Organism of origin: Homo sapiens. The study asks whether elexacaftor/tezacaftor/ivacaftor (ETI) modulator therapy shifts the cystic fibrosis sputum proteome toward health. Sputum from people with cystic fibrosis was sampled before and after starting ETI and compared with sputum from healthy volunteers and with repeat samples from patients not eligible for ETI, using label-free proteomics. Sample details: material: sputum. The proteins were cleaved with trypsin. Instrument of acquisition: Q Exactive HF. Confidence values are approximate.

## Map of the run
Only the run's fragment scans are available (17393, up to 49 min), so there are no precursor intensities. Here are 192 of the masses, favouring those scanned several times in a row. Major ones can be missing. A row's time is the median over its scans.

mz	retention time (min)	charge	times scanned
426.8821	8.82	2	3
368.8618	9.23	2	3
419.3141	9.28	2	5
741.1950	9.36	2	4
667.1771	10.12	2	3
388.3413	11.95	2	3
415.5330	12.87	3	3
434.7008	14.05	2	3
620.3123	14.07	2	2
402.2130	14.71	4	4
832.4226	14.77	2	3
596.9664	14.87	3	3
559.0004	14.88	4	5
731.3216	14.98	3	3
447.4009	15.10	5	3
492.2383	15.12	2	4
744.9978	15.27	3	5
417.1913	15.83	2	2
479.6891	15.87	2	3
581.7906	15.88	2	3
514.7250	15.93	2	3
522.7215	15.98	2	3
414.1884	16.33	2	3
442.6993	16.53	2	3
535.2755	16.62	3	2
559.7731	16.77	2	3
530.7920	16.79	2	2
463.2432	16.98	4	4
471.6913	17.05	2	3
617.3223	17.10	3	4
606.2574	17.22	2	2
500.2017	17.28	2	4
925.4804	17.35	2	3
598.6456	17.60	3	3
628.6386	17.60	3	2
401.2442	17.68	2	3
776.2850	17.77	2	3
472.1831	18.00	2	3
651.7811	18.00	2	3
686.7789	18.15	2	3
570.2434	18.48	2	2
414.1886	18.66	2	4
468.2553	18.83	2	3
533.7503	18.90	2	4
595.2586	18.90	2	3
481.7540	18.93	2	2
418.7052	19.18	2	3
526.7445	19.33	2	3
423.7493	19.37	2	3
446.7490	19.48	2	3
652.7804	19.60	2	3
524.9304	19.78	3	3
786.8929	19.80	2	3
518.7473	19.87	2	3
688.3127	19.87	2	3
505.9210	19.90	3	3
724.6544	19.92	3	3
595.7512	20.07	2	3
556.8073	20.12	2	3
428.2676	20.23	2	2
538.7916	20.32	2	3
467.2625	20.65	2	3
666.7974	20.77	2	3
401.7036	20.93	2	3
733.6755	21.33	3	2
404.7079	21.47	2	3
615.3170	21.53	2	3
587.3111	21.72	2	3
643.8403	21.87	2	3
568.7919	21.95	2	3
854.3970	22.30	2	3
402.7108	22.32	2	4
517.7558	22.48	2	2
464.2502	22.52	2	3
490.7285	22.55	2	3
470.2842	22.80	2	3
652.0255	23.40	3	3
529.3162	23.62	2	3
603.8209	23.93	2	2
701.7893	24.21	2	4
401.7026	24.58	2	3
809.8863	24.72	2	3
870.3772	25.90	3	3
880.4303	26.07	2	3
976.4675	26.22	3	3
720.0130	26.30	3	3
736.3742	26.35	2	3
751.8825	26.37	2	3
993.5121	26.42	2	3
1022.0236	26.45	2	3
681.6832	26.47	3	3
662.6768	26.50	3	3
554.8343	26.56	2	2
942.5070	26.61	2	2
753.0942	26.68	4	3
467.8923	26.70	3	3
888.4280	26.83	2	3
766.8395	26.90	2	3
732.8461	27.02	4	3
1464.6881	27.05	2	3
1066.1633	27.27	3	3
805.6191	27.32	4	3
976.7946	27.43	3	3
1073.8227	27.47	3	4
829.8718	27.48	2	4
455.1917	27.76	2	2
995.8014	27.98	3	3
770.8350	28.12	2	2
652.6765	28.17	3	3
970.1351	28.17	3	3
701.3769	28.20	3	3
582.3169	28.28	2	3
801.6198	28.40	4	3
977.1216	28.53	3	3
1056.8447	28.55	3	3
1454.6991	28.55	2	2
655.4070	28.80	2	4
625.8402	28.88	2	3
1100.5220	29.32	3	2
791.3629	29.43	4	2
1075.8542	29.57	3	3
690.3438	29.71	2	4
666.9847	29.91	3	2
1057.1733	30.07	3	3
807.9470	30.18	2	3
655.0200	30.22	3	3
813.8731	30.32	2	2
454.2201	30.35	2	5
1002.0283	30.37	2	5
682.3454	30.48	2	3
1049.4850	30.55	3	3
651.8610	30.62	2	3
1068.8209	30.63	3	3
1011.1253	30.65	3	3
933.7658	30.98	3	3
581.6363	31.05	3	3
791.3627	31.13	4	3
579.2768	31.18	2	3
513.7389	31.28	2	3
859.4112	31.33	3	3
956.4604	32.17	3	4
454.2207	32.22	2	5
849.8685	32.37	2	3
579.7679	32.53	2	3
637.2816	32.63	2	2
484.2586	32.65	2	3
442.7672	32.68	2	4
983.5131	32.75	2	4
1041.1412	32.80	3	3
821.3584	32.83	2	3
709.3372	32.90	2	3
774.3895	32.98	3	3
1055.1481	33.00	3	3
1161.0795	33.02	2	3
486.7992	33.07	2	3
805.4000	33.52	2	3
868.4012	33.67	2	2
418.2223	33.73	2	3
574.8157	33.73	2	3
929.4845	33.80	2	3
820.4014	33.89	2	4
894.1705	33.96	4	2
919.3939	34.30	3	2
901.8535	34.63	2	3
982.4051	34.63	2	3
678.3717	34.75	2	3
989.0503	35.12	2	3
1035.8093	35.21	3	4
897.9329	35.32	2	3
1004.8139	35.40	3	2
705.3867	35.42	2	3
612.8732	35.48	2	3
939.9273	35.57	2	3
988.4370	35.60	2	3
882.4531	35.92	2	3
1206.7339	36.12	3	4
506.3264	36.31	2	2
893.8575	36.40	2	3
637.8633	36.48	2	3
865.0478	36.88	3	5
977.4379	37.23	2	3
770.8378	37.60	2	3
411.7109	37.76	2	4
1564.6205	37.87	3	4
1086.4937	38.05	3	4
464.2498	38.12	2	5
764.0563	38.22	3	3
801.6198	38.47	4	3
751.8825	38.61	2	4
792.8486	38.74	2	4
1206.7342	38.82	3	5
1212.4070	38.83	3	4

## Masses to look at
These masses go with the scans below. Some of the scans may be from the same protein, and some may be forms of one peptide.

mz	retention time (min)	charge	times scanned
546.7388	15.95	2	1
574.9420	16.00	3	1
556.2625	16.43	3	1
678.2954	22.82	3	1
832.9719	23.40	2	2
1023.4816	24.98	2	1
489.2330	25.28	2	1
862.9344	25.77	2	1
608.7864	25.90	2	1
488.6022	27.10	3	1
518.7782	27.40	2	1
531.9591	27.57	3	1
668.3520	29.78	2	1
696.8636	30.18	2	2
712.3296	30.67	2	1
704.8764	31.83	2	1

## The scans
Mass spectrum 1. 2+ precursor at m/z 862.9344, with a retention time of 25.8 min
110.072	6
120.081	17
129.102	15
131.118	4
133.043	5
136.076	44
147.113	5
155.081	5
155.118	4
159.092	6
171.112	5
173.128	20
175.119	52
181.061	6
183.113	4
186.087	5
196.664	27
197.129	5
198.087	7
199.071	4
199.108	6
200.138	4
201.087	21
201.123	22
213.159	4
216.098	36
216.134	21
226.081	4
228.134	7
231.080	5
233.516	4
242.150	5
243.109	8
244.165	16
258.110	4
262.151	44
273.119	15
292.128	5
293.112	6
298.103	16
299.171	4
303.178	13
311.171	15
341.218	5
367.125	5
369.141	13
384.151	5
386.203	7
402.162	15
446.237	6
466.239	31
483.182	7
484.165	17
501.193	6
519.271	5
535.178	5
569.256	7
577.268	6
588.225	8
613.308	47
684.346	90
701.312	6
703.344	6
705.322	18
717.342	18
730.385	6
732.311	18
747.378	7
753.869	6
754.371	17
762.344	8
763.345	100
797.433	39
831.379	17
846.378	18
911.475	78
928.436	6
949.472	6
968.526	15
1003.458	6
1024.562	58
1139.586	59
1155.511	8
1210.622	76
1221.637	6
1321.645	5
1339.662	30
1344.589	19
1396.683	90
Interpreted peaks: 175.119 = y(1) | 303.178 = y(2) | 466.239 = y(3) | 613.308 = y(4) | 684.346 = y(5) | 797.433 = y(6) | 911.475 = y(7) | 1024.562 = y(8) | 1139.586 = y(9) | 1210.622 = y(10) | 1339.662 = y(11) | 1396.683 = y(12) | 201.123 = b(2) | 386.203 = b(4) | 701.312 = b(7) | 928.436 = b(9) | 1321.645 = y(11)-H2O | 753.869 = y(13)-H2O++ | 183.113 = b(2)-H2O | 311.171 = b(3)-H2O | 569.256 = b(6)-NH3 | 173.128 = a(2) | 186.087 = QG internal | 198.087 = SQ-H2O internal | 200.138 = IN-CO internal | 201.087 = EA internal | 216.098 = SQ internal | 228.134 = IN internal | 258.110 = GEA internal | 273.119 = SQG internal | 292.128 = YQ internal | 299.171 = NIA internal | 341.218 = INI internal | 402.162 = SQGE internal | 446.237 = NIAF internal | 120.081 = imm(F) | 136.076 = imm(Y)
Rank 1: ISQGEADINIAFYQR
Reliability: confident

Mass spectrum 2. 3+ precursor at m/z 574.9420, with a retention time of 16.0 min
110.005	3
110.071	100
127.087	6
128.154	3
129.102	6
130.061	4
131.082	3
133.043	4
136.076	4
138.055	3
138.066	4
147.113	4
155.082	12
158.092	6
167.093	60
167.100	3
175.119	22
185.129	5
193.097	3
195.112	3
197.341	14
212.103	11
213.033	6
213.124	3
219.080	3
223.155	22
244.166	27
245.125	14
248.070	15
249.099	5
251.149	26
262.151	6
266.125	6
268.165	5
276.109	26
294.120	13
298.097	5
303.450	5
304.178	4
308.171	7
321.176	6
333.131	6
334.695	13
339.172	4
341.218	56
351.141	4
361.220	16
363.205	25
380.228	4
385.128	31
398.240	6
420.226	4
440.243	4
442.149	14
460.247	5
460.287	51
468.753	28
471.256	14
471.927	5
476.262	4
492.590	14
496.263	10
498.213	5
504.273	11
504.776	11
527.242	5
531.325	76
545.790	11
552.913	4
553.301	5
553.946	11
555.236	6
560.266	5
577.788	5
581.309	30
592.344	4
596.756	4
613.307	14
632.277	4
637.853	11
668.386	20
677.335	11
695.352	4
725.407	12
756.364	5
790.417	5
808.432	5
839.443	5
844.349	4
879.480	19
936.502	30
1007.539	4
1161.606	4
Interpreted peaks: 175.119 = y(1) | 262.151 = y(2) | 361.220 = y(3) | 460.287 = y(4) | 531.325 = y(5) | 725.407 = y(6) | 363.205 = y(6)++ | 839.443 = y(7) | 420.226 = y(7)++ | 936.502 = y(8) | 468.753 = y(8)++ | 1007.539 = y(9) | 504.273 = y(9)++ | 577.788 = y(10)++ | 613.307 = y(11)++ | 492.590 = y(13)+++ | 248.070 = b(2) | 385.128 = b(3) | 498.213 = b(4) | 596.756 = b(10)++ | 632.277 = b(11)++ | 158.092 = y(1)-NH3 | 245.125 = y(2)-NH3 | 460.247 = y(8)-NH3++ | 545.790 = y(10)-CH4SO++ | 1161.606 = y(11)-CH4SO | 581.309 = y(11)-CH4SO++ | 185.129 = LA internal | 212.103 = PN internal | 219.080 = AM(ox) internal | 223.155 = HL-CO internal | 251.149 = HL internal | 266.125 = H(cam)A internal | 298.097 = C(cam)H internal | 110.071 = imm(H) | 133.043 = imm(C(cam)) | 504.776 = y(9)++ iso1
Rank 1: SC(cam)HLAM(ox)APNH(cam)AVVSR
Reliability: leaning

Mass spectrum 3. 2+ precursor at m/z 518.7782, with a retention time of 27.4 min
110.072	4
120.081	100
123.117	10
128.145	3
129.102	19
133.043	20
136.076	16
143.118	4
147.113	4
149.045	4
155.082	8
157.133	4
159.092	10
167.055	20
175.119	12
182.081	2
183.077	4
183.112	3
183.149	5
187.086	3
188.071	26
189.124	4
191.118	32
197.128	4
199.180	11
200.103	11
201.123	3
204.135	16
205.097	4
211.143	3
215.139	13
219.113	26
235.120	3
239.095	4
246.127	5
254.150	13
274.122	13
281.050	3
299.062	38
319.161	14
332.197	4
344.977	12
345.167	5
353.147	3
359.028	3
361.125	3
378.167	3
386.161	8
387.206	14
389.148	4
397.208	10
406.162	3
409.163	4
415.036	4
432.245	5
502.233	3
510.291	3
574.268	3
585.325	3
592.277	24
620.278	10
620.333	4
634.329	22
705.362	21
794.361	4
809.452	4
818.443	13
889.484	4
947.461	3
Interpreted peaks: 147.113 = y(1) | 204.135 = y(2) | 319.161 = y(3) | 432.245 = y(4) | 592.277 = y(5) | 705.362 = y(6) | 818.443 = y(7) | 889.484 = y(8) | 219.113 = b(2) | 332.197 = b(3) | 129.102 = y(1)-H2O | 574.268 = y(5)-H2O | 191.118 = a(2) | 387.206 = LLC(cam) internal | 389.148 = C(cam)LD internal | 502.233 = LC(cam)LD internal | 120.081 = imm(F) | 133.043 = imm(C(cam))
Rank 1: FALLC(cam)LDGK
Reliability: confident

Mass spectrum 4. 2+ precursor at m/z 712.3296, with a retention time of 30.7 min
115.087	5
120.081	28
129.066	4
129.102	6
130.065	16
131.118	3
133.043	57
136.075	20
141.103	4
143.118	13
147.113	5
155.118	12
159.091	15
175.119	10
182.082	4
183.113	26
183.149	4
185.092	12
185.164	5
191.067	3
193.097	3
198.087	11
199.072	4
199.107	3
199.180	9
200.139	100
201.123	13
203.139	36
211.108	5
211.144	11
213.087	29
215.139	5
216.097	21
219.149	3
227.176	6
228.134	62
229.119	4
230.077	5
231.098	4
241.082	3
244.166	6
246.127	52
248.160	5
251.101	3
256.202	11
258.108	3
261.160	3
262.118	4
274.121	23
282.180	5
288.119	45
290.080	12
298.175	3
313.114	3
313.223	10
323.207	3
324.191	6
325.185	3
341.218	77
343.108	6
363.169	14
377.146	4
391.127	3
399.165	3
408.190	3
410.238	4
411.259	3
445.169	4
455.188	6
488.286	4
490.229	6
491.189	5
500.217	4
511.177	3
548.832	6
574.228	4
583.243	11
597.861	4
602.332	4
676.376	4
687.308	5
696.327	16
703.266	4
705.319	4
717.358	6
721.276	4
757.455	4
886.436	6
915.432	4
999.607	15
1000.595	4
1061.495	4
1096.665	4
Interpreted peaks: 203.139 = y(2) | 363.169 = y(3) | 228.134 = b(2) | 341.218 = b(3) | 488.286 = b(4) | 602.332 = b(5) | 717.358 = b(6) | 1061.495 = b(9) | 211.108 = b(2)-NH3 | 323.207 = b(3)-H2O | 324.191 = b(3)-NH3 | 915.432 = b(8)-NH3 | 200.139 = a(2) | 313.223 = a(3) | 377.146 = FND internal | 391.127 = TEC(cam) internal | 445.169 = NDNT internal | 490.229 = LFND internal | 491.189 = FNDN internal | 120.081 = imm(F) | 133.043 = imm(C(cam))
Rank 1: NLLFNDNTEC(cam)LA
Reliability: confident

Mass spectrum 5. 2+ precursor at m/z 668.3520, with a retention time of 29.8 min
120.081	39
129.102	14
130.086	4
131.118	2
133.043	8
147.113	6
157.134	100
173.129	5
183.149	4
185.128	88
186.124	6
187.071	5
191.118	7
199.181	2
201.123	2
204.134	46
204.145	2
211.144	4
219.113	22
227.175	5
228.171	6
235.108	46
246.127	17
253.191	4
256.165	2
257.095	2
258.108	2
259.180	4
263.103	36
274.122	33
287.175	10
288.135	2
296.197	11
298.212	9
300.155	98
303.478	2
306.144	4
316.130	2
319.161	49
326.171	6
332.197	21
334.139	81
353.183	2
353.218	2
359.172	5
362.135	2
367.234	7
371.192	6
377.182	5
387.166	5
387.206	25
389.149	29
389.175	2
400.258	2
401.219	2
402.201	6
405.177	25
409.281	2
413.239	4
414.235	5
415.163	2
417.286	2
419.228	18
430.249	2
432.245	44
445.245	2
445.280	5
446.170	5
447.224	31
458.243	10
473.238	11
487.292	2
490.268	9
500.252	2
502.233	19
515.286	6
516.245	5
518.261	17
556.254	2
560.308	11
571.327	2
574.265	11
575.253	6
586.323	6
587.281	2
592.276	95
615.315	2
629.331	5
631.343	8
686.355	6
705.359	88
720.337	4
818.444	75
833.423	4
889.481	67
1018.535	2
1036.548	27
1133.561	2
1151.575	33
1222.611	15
Against scan 3, the neutral mass is about 299.15 Da heavier. Shared peaks include scan 3's y(1), y(2), y(3), y(4), y(5), y(6), y(7) and y(8). Shifted by that mass: that scan's b(2) to 518.261 (b(5) here), b(3) to 631.343 (b(6) here).
Interpreted peaks: 147.113 = y(1) | 204.134 = y(2) | 319.161 = y(3) | 432.245 = y(4) | 592.276 = y(5) | 705.359 = y(6) | 353.183 = y(6)++ | 818.444 = y(7) | 889.481 = y(8) | 445.245 = y(8)++ | 1036.548 = y(9) | 1151.575 = y(10) | 1222.611 = y(11) | 185.128 = b(2) | 300.155 = b(3) | 447.224 = b(4) | 518.261 = b(5) | 631.343 = b(6) | 129.102 = y(1)-H2O | 130.086 = y(1)-NH3 | 186.124 = y(2)-H2O | 414.235 = y(4)-H2O | 574.265 = y(5)-H2O | 575.253 = y(5)-NH3 | 1018.535 = y(9)-H2O | 1133.561 = y(10)-H2O | 500.252 = b(5)-H2O | 157.134 = a(2) | 419.228 = a(4) | 490.268 = a(5) | 187.071 = AD internal | 191.118 = FA-CO internal | 199.181 = LL-CO internal | 219.113 = FA internal | 227.175 = LL internal | 235.108 = DF-CO internal | 246.127 = LC(cam)-CO internal | 263.103 = DF internal | 274.122 = LC(cam) internal | 298.212 = ALL internal | 332.197 = FAL internal | 334.139 = ADF internal | 387.206 = LLC(cam) internal | 389.149 = C(cam)LD internal | 405.177 = ADFA internal | 445.280 = FALL internal | 446.170 = C(cam)LDG internal | 458.243 = ALLC(cam) internal | 502.233 = LC(cam)LD internal | 120.081 = imm(F) | 133.043 = imm(C(cam))
Rank 1: LADFALLC(cam)LDGK
Reliability: confident

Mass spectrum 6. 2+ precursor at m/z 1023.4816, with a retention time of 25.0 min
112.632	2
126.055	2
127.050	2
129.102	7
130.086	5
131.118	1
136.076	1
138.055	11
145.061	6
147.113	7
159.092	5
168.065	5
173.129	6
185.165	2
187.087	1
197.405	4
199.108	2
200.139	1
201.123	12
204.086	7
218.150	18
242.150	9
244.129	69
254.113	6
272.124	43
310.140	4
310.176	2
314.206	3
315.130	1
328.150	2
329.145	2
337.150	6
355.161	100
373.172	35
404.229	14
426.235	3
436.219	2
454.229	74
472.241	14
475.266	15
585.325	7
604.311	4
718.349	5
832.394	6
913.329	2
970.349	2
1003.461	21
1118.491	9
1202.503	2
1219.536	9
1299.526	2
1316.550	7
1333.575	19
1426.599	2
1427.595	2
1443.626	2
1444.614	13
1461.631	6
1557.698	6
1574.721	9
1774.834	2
Interpreted peaks: 147.113 = y(1) | 218.150 = y(2) | 404.229 = y(3) | 475.266 = y(4) | 604.311 = y(5) | 718.349 = y(6) | 832.394 = y(7) | 1003.461 = y(9) | 1118.491 = y(10) | 1219.536 = y(11) | 1333.575 = y(12) | 1461.631 = y(13) | 1574.721 = y(14) | 1774.834 = y(16) | 272.124 = b(2) | 373.172 = b(3) | 472.241 = b(4) | 585.325 = b(5) | 129.102 = y(1)-H2O | 130.086 = y(1)-NH3 | 200.139 = y(2)-H2O | 201.123 = y(2)-NH3 | 1202.503 = y(11)-NH3 | 1316.550 = y(12)-NH3 | 1443.626 = y(13)-H2O | 1444.614 = y(13)-NH3 | 1557.698 = y(14)-NH3 | 254.113 = b(2)-H2O | 355.161 = b(3)-H2O | 454.229 = b(4)-H2O | 145.061 = a(1) | 244.129 = a(2) | 242.150 = LQ internal | 314.206 = TVL internal | 315.130 = NEA internal | 159.092 = imm(W)
Rank 1: (cam)-DVTVLQNTDGNNNEAWAK
Reliability: leaning
Other candidates: D(cam)VTVLQNTDGNNNEAWAK (doubtful)

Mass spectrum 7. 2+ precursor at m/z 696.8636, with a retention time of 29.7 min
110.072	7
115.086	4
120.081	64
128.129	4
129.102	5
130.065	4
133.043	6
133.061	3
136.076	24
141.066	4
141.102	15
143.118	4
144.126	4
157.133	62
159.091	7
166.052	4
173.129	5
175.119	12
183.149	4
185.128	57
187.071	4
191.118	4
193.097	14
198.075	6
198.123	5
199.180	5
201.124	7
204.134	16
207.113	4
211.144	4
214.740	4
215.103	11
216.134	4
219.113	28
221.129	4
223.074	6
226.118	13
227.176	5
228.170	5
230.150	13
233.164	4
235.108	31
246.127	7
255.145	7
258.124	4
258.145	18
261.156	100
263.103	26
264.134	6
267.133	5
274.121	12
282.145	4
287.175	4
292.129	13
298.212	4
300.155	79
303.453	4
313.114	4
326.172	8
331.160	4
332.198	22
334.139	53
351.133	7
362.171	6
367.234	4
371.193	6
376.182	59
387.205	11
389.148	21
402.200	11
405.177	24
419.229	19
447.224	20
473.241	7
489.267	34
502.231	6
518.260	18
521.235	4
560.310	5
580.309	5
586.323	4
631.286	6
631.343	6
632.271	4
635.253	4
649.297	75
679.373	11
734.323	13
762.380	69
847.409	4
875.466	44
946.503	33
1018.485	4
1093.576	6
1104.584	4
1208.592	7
Interpreted peaks: 204.134 = y(2) | 376.182 = y(3) | 489.267 = y(4) | 649.297 = y(5) | 762.380 = y(6) | 875.466 = y(7) | 946.503 = y(8) | 1093.576 = y(9) | 1208.592 = y(10) | 185.128 = b(2) | 300.155 = b(3) | 447.224 = b(4) | 518.260 = b(5) | 631.343 = b(6) | 129.102 = y(1)-H2O | 631.286 = y(5)-H2O | 632.271 = y(5)-NH3 | 282.145 = b(3)-H2O | 157.133 = a(2) | 419.229 = a(4) | 187.071 = AD internal | 191.118 = FA-CO internal | 199.180 = LL-CO internal | 219.113 = FA internal | 227.176 = LL internal | 235.108 = DF-CO internal | 246.127 = LC(cam)-CO internal | 263.103 = DF internal | 274.121 = LC(cam) internal | 298.212 = ALL internal | 332.198 = FAL internal | 334.139 = ADF internal | 387.205 = LLC(cam) internal | 405.177 = ADFA internal | 120.081 = imm(F) | 133.043 = imm(C(cam))
Rank 1: LADFALLC(cam)LD(cam)GK
Reliability: tentative
Other candidates: LADFALLC(cam)LDGK(cam) (doubtful)

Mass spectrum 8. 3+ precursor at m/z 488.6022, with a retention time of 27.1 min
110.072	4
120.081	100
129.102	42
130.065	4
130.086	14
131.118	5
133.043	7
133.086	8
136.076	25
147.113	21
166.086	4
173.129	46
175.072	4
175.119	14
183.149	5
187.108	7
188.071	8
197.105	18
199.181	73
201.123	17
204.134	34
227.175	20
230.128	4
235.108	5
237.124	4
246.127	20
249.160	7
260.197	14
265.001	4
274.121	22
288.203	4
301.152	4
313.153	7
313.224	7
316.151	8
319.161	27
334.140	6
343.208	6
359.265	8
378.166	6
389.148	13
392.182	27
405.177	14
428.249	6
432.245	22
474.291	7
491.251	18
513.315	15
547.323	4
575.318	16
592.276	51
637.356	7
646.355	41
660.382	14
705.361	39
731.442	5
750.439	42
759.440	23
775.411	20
Relative to scan 5, this peptide measures about 128.10 Da heavier. Recurring here: scan 5's y(1), y(2), y(3), y(4), y(5) and y(6). Moved by the same mass: scan 5's b(2) to 313.224 (b(3) here), b(3) to 428.249 (b(4) here), b(4) to 575.318 (b(5) here), b(5) to 646.355 (b(6) here), b(6) to 759.440 (b(7) here).
Interpreted peaks: 147.113 = y(1) | 204.134 = y(2) | 319.161 = y(3) | 432.245 = y(4) | 592.276 = y(5) | 705.361 = y(6) | 313.224 = b(3) | 428.249 = b(4) | 575.318 = b(5) | 646.355 = b(6) | 759.440 = b(7) | 129.102 = y(1)-H2O | 130.086 = y(1)-NH3 | 187.108 = y(2)-NH3 | 301.152 = y(3)-H2O | 547.323 = a(5) | 731.442 = a(7) | 334.140 = ADF internal | 389.148 = C(cam)LD internal | 405.177 = ADFA internal | 120.081 = imm(F) | 133.043 = imm(C(cam))
Rank 1: KLADFALLC(cam)LDGK
Reliability: confident

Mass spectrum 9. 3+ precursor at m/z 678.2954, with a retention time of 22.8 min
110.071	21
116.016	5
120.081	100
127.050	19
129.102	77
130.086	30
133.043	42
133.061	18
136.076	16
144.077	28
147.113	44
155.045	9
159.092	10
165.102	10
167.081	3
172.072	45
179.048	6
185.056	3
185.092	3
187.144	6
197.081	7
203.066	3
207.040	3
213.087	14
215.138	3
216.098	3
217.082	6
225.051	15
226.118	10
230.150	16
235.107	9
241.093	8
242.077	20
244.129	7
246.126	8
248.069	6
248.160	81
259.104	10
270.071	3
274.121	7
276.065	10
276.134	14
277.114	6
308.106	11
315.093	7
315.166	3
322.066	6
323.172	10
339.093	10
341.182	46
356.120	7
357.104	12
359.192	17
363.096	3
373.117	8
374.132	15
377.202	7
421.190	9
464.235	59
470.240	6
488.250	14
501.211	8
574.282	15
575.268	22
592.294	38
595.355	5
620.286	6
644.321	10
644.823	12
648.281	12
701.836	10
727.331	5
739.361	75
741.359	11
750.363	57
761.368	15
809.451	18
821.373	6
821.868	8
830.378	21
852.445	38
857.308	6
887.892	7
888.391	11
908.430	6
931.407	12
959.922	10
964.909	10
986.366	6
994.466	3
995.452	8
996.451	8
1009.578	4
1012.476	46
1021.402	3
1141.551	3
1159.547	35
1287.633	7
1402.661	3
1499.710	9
Interpreted peaks: 147.113 = y(1) | 248.160 = y(2) | 377.202 = y(3) | 464.235 = y(4) | 592.294 = y(5) | 739.361 = y(6) | 852.445 = y(7) | 1012.476 = y(8) | 1159.547 = y(9) | 1287.633 = y(10) | 644.321 = y(10)++ | 1402.661 = y(11) | 701.836 = y(11)++ | 1499.710 = y(12) | 750.363 = y(12)++ | 830.378 = y(13)++ | 887.892 = y(14)++ | 931.407 = y(15)++ | 959.922 = y(16)++ | 172.072 = b(2) | 259.104 = b(3) | 374.132 = b(4) | 1021.402 = b(9) | 129.102 = y(1)-H2O | 130.086 = y(1)-NH3 | 230.150 = y(2)-H2O | 359.192 = y(3)-H2O | 574.282 = y(5)-H2O | 575.268 = y(5)-NH3 | 994.466 = y(8)-H2O | 995.452 = y(8)-NH3 | 741.359 = y(12)-H2O++ | 821.373 = y(13)-H2O++ | 821.868 = y(13)-NH3++ | 155.045 = b(2)-NH3 | 241.093 = b(3)-H2O | 242.077 = b(3)-NH3 | 356.120 = b(4)-H2O | 357.104 = b(4)-NH3 | 857.308 = b(8)-NH3 | 144.077 = a(2) | 185.056 = SD-H2O internal | 185.092 = PD-CO internal | 203.066 = SD internal | 213.087 = PD internal | 216.098 = QS internal | 217.082 = SE internal | 244.129 = DK internal | 246.126 = C(cam)L-CO internal | 248.069 = DC(cam)-CO internal | 274.121 = C(cam)L internal | 276.065 = DC(cam) internal | 276.134 = FQ internal | 308.106 = FC(cam) internal | 341.182 = PDK internal | 363.096 = SDC(cam) internal | 373.117 = DC(cam)P internal | 421.190 = FC(cam)L internal | 488.250 = PDKF internal | 501.211 = C(cam)PDK internal | 648.281 = PDKFC(cam) internal | 761.368 = PDKFC(cam)L internal | 120.081 = imm(F) | 133.043 = imm(C(cam)) | 644.823 = y(10)++ iso1 | 888.391 = y(14)++ iso1 | 996.451 = y(8)-NH3 iso1
Rank 1: NGSDC(cam)PDKFC(cam)LFQSETK
Reliability: confident

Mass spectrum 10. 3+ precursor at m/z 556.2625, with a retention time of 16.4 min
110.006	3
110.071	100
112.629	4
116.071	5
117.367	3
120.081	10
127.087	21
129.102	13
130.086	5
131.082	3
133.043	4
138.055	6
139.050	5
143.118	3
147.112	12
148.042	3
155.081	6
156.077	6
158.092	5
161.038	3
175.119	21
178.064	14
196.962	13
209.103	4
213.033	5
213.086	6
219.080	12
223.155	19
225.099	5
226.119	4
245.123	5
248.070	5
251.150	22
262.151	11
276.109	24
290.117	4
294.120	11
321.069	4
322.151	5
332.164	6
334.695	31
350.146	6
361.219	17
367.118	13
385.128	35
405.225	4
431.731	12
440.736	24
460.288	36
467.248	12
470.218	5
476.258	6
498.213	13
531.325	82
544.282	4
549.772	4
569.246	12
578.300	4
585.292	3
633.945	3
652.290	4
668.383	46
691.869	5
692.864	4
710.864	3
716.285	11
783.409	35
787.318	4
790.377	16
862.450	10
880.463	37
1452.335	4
Interpreted peaks: 175.119 = y(1) | 262.151 = y(2) | 361.219 = y(3) | 460.288 = y(4) | 531.325 = y(5) | 668.383 = y(6) | 334.695 = y(6)++ | 783.409 = y(7) | 880.463 = y(8) | 440.736 = y(8)++ | 476.258 = y(9)++ | 549.772 = y(10)++ | 585.292 = y(11)++ | 790.377 = y(14)++ | 248.070 = b(2) | 385.128 = b(3) | 498.213 = b(4) | 569.246 = b(5) | 716.285 = b(6) | 787.318 = b(7) | 158.092 = y(1)-NH3 | 245.123 = y(2)-NH3 | 862.450 = y(8)-H2O | 431.731 = y(8)-H2O++ | 467.248 = y(9)-H2O++ | 367.118 = b(3)-H2O | 652.290 = b(6)-CH4SO | 470.218 = a(4) | 209.103 = HA internal | 213.086 = PN(deam) internal | 219.080 = AM(ox) internal | 223.155 = HL-CO internal | 251.150 = HL internal | 290.117 = AM(ox)A internal | 332.164 = LAM(ox) internal | 350.146 = PN(deam)H internal | 110.071 = imm(H) | 133.043 = imm(C(cam))
Rank 1: SC(cam)HLAM(ox)APN(deam)HAVVSR
Reliability: confident

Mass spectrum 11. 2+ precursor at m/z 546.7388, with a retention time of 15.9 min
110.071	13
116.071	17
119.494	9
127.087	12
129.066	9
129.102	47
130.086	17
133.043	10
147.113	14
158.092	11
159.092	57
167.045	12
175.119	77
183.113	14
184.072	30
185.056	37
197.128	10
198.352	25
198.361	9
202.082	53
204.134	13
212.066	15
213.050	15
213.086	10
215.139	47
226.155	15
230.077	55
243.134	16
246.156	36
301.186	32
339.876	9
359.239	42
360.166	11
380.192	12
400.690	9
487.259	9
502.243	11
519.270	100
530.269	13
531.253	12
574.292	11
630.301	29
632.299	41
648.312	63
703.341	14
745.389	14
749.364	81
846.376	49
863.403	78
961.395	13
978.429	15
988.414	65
Interpreted peaks: 175.119 = y(1) | 246.156 = y(2) | 359.239 = y(3) | 519.270 = y(4) | 648.312 = y(5) | 749.364 = y(6) | 863.403 = y(7) | 978.429 = y(8) | 230.077 = b(2) | 158.092 = y(1)-NH3 | 502.243 = y(4)-NH3 | 630.301 = y(5)-H2O | 846.376 = y(7)-NH3 | 961.395 = y(8)-NH3 | 212.066 = b(2)-H2O | 213.050 = b(2)-NH3 | 202.082 = a(2) | 133.043 = imm(C(cam))
Rank 1: NDNTEC(cam)LAR
Reliability: confident

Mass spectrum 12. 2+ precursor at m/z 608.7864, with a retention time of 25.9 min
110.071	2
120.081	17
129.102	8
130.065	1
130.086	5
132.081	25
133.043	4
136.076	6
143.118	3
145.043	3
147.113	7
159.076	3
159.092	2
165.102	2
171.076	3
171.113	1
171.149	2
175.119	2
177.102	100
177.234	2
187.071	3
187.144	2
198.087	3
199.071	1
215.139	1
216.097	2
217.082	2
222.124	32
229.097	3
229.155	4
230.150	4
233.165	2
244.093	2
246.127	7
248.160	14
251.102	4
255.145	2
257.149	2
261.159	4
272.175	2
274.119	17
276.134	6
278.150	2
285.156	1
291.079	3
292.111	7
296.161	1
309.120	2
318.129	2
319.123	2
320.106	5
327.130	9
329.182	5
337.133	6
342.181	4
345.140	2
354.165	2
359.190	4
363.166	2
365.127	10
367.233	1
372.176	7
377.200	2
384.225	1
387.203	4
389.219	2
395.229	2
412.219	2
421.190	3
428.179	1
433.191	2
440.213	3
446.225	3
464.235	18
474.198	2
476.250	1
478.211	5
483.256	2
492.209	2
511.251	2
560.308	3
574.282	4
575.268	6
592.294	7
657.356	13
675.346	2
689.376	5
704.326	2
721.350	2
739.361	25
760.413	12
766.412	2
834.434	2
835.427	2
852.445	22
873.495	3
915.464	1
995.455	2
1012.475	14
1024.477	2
Compared with scan 9, the neutral mass is about 816.31 Da lighter. Recurring here: that scan's y(1), y(2), y(3), y(4), y(5), y(6), y(7) and y(8).
Interpreted peaks: 147.113 = y(1) | 248.160 = y(2) | 377.200 = y(3) | 464.235 = y(4) | 592.294 = y(5) | 739.361 = y(6) | 852.445 = y(7) | 1012.475 = y(8) | 365.127 = b(2) | 478.211 = b(3) | 129.102 = y(1)-H2O | 130.086 = y(1)-NH3 | 230.150 = y(2)-H2O | 359.190 = y(3)-H2O | 446.225 = y(4)-H2O | 574.282 = y(5)-H2O | 575.268 = y(5)-NH3 | 721.350 = y(6)-H2O | 834.434 = y(7)-H2O | 995.455 = y(8)-NH3 | 177.102 = a(1) | 337.133 = a(2) | 198.087 = QS-H2O internal | 199.071 = SE-H2O internal | 216.097 = QS internal | 217.082 = SE internal | 233.165 = LF-CO internal | 261.159 = LF internal | 276.134 = FQ internal | 318.129 = SET internal | 327.130 = QSE-H2O internal | 345.140 = QSE internal | 363.166 = FQS internal | 389.219 = LFQ internal | 421.190 = C(cam)LF internal | 476.250 = LFQS internal | 492.209 = FQSE internal | 120.081 = imm(F) | 133.043 = imm(C(cam))
Rank 1: (cam)-FC(cam)LFQSETK
Reliability: fairly confident

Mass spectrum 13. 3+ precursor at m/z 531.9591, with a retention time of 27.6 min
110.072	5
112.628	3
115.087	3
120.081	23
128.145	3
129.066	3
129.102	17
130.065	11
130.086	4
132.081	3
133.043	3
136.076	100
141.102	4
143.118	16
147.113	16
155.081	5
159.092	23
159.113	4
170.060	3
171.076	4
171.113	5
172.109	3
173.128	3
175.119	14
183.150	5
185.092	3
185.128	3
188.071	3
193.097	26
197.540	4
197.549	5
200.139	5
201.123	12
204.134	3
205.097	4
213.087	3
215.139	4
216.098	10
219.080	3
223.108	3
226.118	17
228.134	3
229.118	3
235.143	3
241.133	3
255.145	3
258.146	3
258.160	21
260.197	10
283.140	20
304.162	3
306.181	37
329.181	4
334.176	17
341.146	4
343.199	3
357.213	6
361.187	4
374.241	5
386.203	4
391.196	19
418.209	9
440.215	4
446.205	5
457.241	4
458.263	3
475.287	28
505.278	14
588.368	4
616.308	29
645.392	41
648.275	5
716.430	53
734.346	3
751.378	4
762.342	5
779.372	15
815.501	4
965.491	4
Interpreted peaks: 147.113 = y(1) | 260.197 = y(2) | 374.241 = y(3) | 475.287 = y(4) | 588.368 = y(5) | 645.392 = y(6) | 716.430 = y(7) | 815.501 = y(8) | 334.176 = b(2) | 391.196 = b(3) | 616.308 = b(5) | 779.372 = b(6) | 129.102 = y(1)-H2O | 130.086 = y(1)-NH3 | 357.213 = y(3)-NH3 | 458.263 = y(4)-NH3 | 762.342 = b(6)-NH3 | 193.097 = a(1) | 306.181 = a(2) | 751.378 = a(6) | 129.066 = AG internal | 143.118 = LG-CO internal | 155.081 = GP internal | 171.113 = LG internal | 200.139 = NL-CO internal | 215.139 = IT internal | 216.098 = TN internal | 226.118 = PQ internal | 228.134 = NL internal | 283.140 = GPQ internal | 329.181 = ITN internal | 343.199 = AGIT internal | 386.203 = GITN internal | 446.205 = GPQY internal | 136.076 = imm(Y)
Rank 1: (cam)-YLGPQYVAGITNLK
Reliability: leaning

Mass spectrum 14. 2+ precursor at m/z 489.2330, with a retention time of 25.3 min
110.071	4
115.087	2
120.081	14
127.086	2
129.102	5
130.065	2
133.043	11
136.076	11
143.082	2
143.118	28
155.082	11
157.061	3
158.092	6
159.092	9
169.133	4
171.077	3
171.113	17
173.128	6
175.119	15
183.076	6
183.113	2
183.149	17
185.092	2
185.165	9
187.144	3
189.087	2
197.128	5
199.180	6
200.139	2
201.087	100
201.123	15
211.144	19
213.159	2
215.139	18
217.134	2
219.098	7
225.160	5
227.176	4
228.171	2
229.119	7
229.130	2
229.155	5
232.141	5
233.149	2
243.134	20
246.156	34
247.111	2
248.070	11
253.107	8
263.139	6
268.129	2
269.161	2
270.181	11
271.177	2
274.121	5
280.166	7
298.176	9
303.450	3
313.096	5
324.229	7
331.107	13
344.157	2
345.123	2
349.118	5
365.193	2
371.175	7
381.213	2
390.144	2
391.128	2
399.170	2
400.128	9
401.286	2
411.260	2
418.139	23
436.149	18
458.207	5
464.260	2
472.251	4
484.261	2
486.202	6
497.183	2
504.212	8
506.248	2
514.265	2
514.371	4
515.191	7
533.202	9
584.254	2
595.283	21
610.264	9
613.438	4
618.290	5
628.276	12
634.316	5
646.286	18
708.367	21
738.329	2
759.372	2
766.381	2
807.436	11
Interpreted peaks: 219.098 = y(2) | 248.070 = b(2) | 349.118 = b(3) | 436.149 = b(4) | 533.202 = b(5) | 646.286 = b(6) | 759.372 = b(7) | 201.087 = y(2)-H2O | 331.107 = b(3)-H2O | 418.139 = b(4)-H2O | 515.191 = b(5)-H2O | 628.276 = b(6)-H2O | 133.043 = a(1) | 618.290 = a(6) | 280.166 = SPL-H2O internal | 298.176 = SPL internal | 324.229 = PLL internal | 411.260 = SPLL internal
Rank 1: C(cam)STSPLLEA
Reliability: confident

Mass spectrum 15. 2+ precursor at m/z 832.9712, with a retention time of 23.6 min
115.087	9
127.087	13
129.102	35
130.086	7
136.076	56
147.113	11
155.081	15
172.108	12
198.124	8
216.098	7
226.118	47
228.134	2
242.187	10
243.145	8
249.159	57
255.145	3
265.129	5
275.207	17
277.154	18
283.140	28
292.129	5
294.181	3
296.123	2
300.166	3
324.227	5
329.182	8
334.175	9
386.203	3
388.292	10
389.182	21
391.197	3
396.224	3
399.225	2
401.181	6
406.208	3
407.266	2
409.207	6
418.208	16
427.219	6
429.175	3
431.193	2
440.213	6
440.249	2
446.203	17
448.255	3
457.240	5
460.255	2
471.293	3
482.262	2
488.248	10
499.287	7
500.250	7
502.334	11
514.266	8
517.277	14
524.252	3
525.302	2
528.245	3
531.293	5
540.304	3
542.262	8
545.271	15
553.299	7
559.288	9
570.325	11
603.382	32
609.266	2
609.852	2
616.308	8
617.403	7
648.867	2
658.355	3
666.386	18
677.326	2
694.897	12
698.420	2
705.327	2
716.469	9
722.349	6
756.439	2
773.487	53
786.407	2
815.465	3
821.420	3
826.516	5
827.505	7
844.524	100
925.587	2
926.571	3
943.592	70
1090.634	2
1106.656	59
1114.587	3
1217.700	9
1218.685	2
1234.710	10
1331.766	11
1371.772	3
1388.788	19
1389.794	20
Interpreted peaks: 147.113 = y(1) | 275.207 = y(2) | 388.292 = y(3) | 502.334 = y(4) | 603.382 = y(5) | 716.469 = y(6) | 773.487 = y(7) | 844.524 = y(8) | 943.592 = y(9) | 1106.656 = y(10) | 1234.710 = y(11) | 1331.766 = y(12) | 666.386 = y(12)++ | 1388.788 = y(13) | 694.897 = y(13)++ | 277.154 = b(2) | 334.175 = b(3) | 559.288 = b(5) | 722.349 = b(6) | 821.420 = b(7) | 129.102 = y(1)-H2O | 130.086 = y(1)-NH3 | 826.516 = y(8)-H2O | 827.505 = y(8)-NH3 | 925.587 = y(9)-H2O | 926.571 = y(9)-NH3 | 1371.772 = y(13)-NH3 | 542.262 = b(5)-NH3 | 705.327 = b(6)-NH3 | 249.159 = a(2) | 531.293 = a(5) | 127.087 = GP-CO internal | 155.081 = GP internal | 198.124 = PQ-CO internal | 216.098 = TN internal | 226.118 = PQ internal | 228.134 = NL internal | 242.187 = LK internal | 283.140 = GPQ internal | 292.129 = QY internal | 329.182 = ITN internal | 386.203 = GITN internal | 389.182 = PQY internal | 391.197 = QYV internal | 396.224 = LGPQ internal | 446.203 = GPQY internal | 488.248 = PQYV internal | 616.308 = PQYVAG internal | 136.076 = imm(Y) | 1389.794 = y(13) iso1
Rank 1: YLGPQYVAGITNLKK
Reliability: confident

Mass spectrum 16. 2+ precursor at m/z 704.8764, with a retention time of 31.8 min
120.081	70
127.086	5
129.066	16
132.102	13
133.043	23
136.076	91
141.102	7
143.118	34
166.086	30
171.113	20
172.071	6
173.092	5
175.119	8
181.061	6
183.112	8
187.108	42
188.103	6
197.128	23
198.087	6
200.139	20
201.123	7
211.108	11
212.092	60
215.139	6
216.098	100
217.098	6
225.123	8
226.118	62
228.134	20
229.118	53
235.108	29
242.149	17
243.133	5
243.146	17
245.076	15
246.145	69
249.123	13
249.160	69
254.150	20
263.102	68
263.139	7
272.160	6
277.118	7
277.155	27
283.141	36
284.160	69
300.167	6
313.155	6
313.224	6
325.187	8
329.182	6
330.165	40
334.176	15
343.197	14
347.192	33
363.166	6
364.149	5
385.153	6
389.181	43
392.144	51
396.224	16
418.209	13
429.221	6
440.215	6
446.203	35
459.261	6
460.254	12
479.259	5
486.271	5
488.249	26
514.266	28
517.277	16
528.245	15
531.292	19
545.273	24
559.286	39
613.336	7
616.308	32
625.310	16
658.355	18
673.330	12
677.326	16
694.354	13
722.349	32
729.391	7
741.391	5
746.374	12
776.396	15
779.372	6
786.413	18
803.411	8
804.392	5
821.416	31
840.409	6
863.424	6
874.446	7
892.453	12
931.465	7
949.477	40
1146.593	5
Against scan 15, the neutral mass is about 256.19 Da lighter. The peaks in common include scan 15's b(2), b(3), b(5), b(6) and b(7). Shifted by that mass: that scan's y(3) to 132.102 (y(1) here), y(4) to 246.145 (y(2) here), y(5) to 347.192 (y(3) here).
Interpreted peaks: 132.102 = y(1) | 246.145 = y(2) | 347.192 = y(3) | 277.155 = b(2) | 334.176 = b(3) | 559.286 = b(5) | 722.349 = b(6) | 821.416 = b(7) | 892.453 = b(8) | 949.477 = b(9) | 228.134 = y(2)-H2O | 229.118 = y(2)-NH3 | 329.182 = y(3)-H2O | 330.165 = y(3)-NH3 | 803.411 = b(7)-H2O | 804.392 = b(7)-NH3 | 874.446 = b(8)-H2O | 931.465 = b(9)-H2O | 1146.593 = b(11)-NH3 | 249.160 = a(2) | 531.292 = a(5) | 694.354 = a(6) | 242.149 = AGI internal | 254.150 = GIT-H2O internal | 272.160 = GIT internal | 283.141 = GPQ internal | 343.197 = AGIT internal | 389.181 = PQY internal | 396.224 = LGPQ internal | 446.203 = GPQY internal | 488.249 = PQYV internal | 616.308 = PQYVAG internal | 136.076 = imm(Y)
Rank 1: YLGPQYVAGITNL
Reliability: confident

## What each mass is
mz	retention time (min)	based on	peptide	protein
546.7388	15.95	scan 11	NDNTEC(cam)LAR	LTF
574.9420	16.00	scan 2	SC(cam)HLAM(ox)APNH(cam)AVVSR (uncertain)	LTF, if the peptide is right
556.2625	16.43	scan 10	SC(cam)HLAM(ox)APN(deam)HAVVSR	LTF
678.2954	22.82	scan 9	NGSDC(cam)PDKFC(cam)LFQSETK	LTF
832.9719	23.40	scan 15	YLGPQYVAGITNLKK	LTF
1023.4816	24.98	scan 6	(cam)-DVTVLQNTDGNNNEAWAK (uncertain)	LTF, if the peptide is right
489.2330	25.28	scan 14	C(cam)STSPLLEA	LTF
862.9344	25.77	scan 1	ISQGEADINIAFYQR	MMP8
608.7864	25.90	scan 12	(cam)-FC(cam)LFQSETK	LTF
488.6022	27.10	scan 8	KLADFALLC(cam)LDGK	LTF
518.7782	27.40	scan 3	FALLC(cam)LDGK	LTF
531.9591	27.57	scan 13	(cam)-YLGPQYVAGITNLK (uncertain)	LTF, if the peptide is right
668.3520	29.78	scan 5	LADFALLC(cam)LDGK	LTF
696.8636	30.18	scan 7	LADFALLC(cam)LD(cam)GK (only a guess)	LTF, if the peptide is right
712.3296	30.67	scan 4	NLLFNDNTEC(cam)LA	LTF
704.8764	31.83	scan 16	YLGPQYVAGITNL	LTF

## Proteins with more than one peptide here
- Scans 3, 4, 5, 8, 9, 10, 11, 12, 14, 15 and 16: 11 peptides of Lactotransferrin (LTF, P02788). These scans cover residues 586-598, 607-621, 642-671 and 681-704 of its 710 residues. Scans 2, 6, 7 and 13 may belong here too.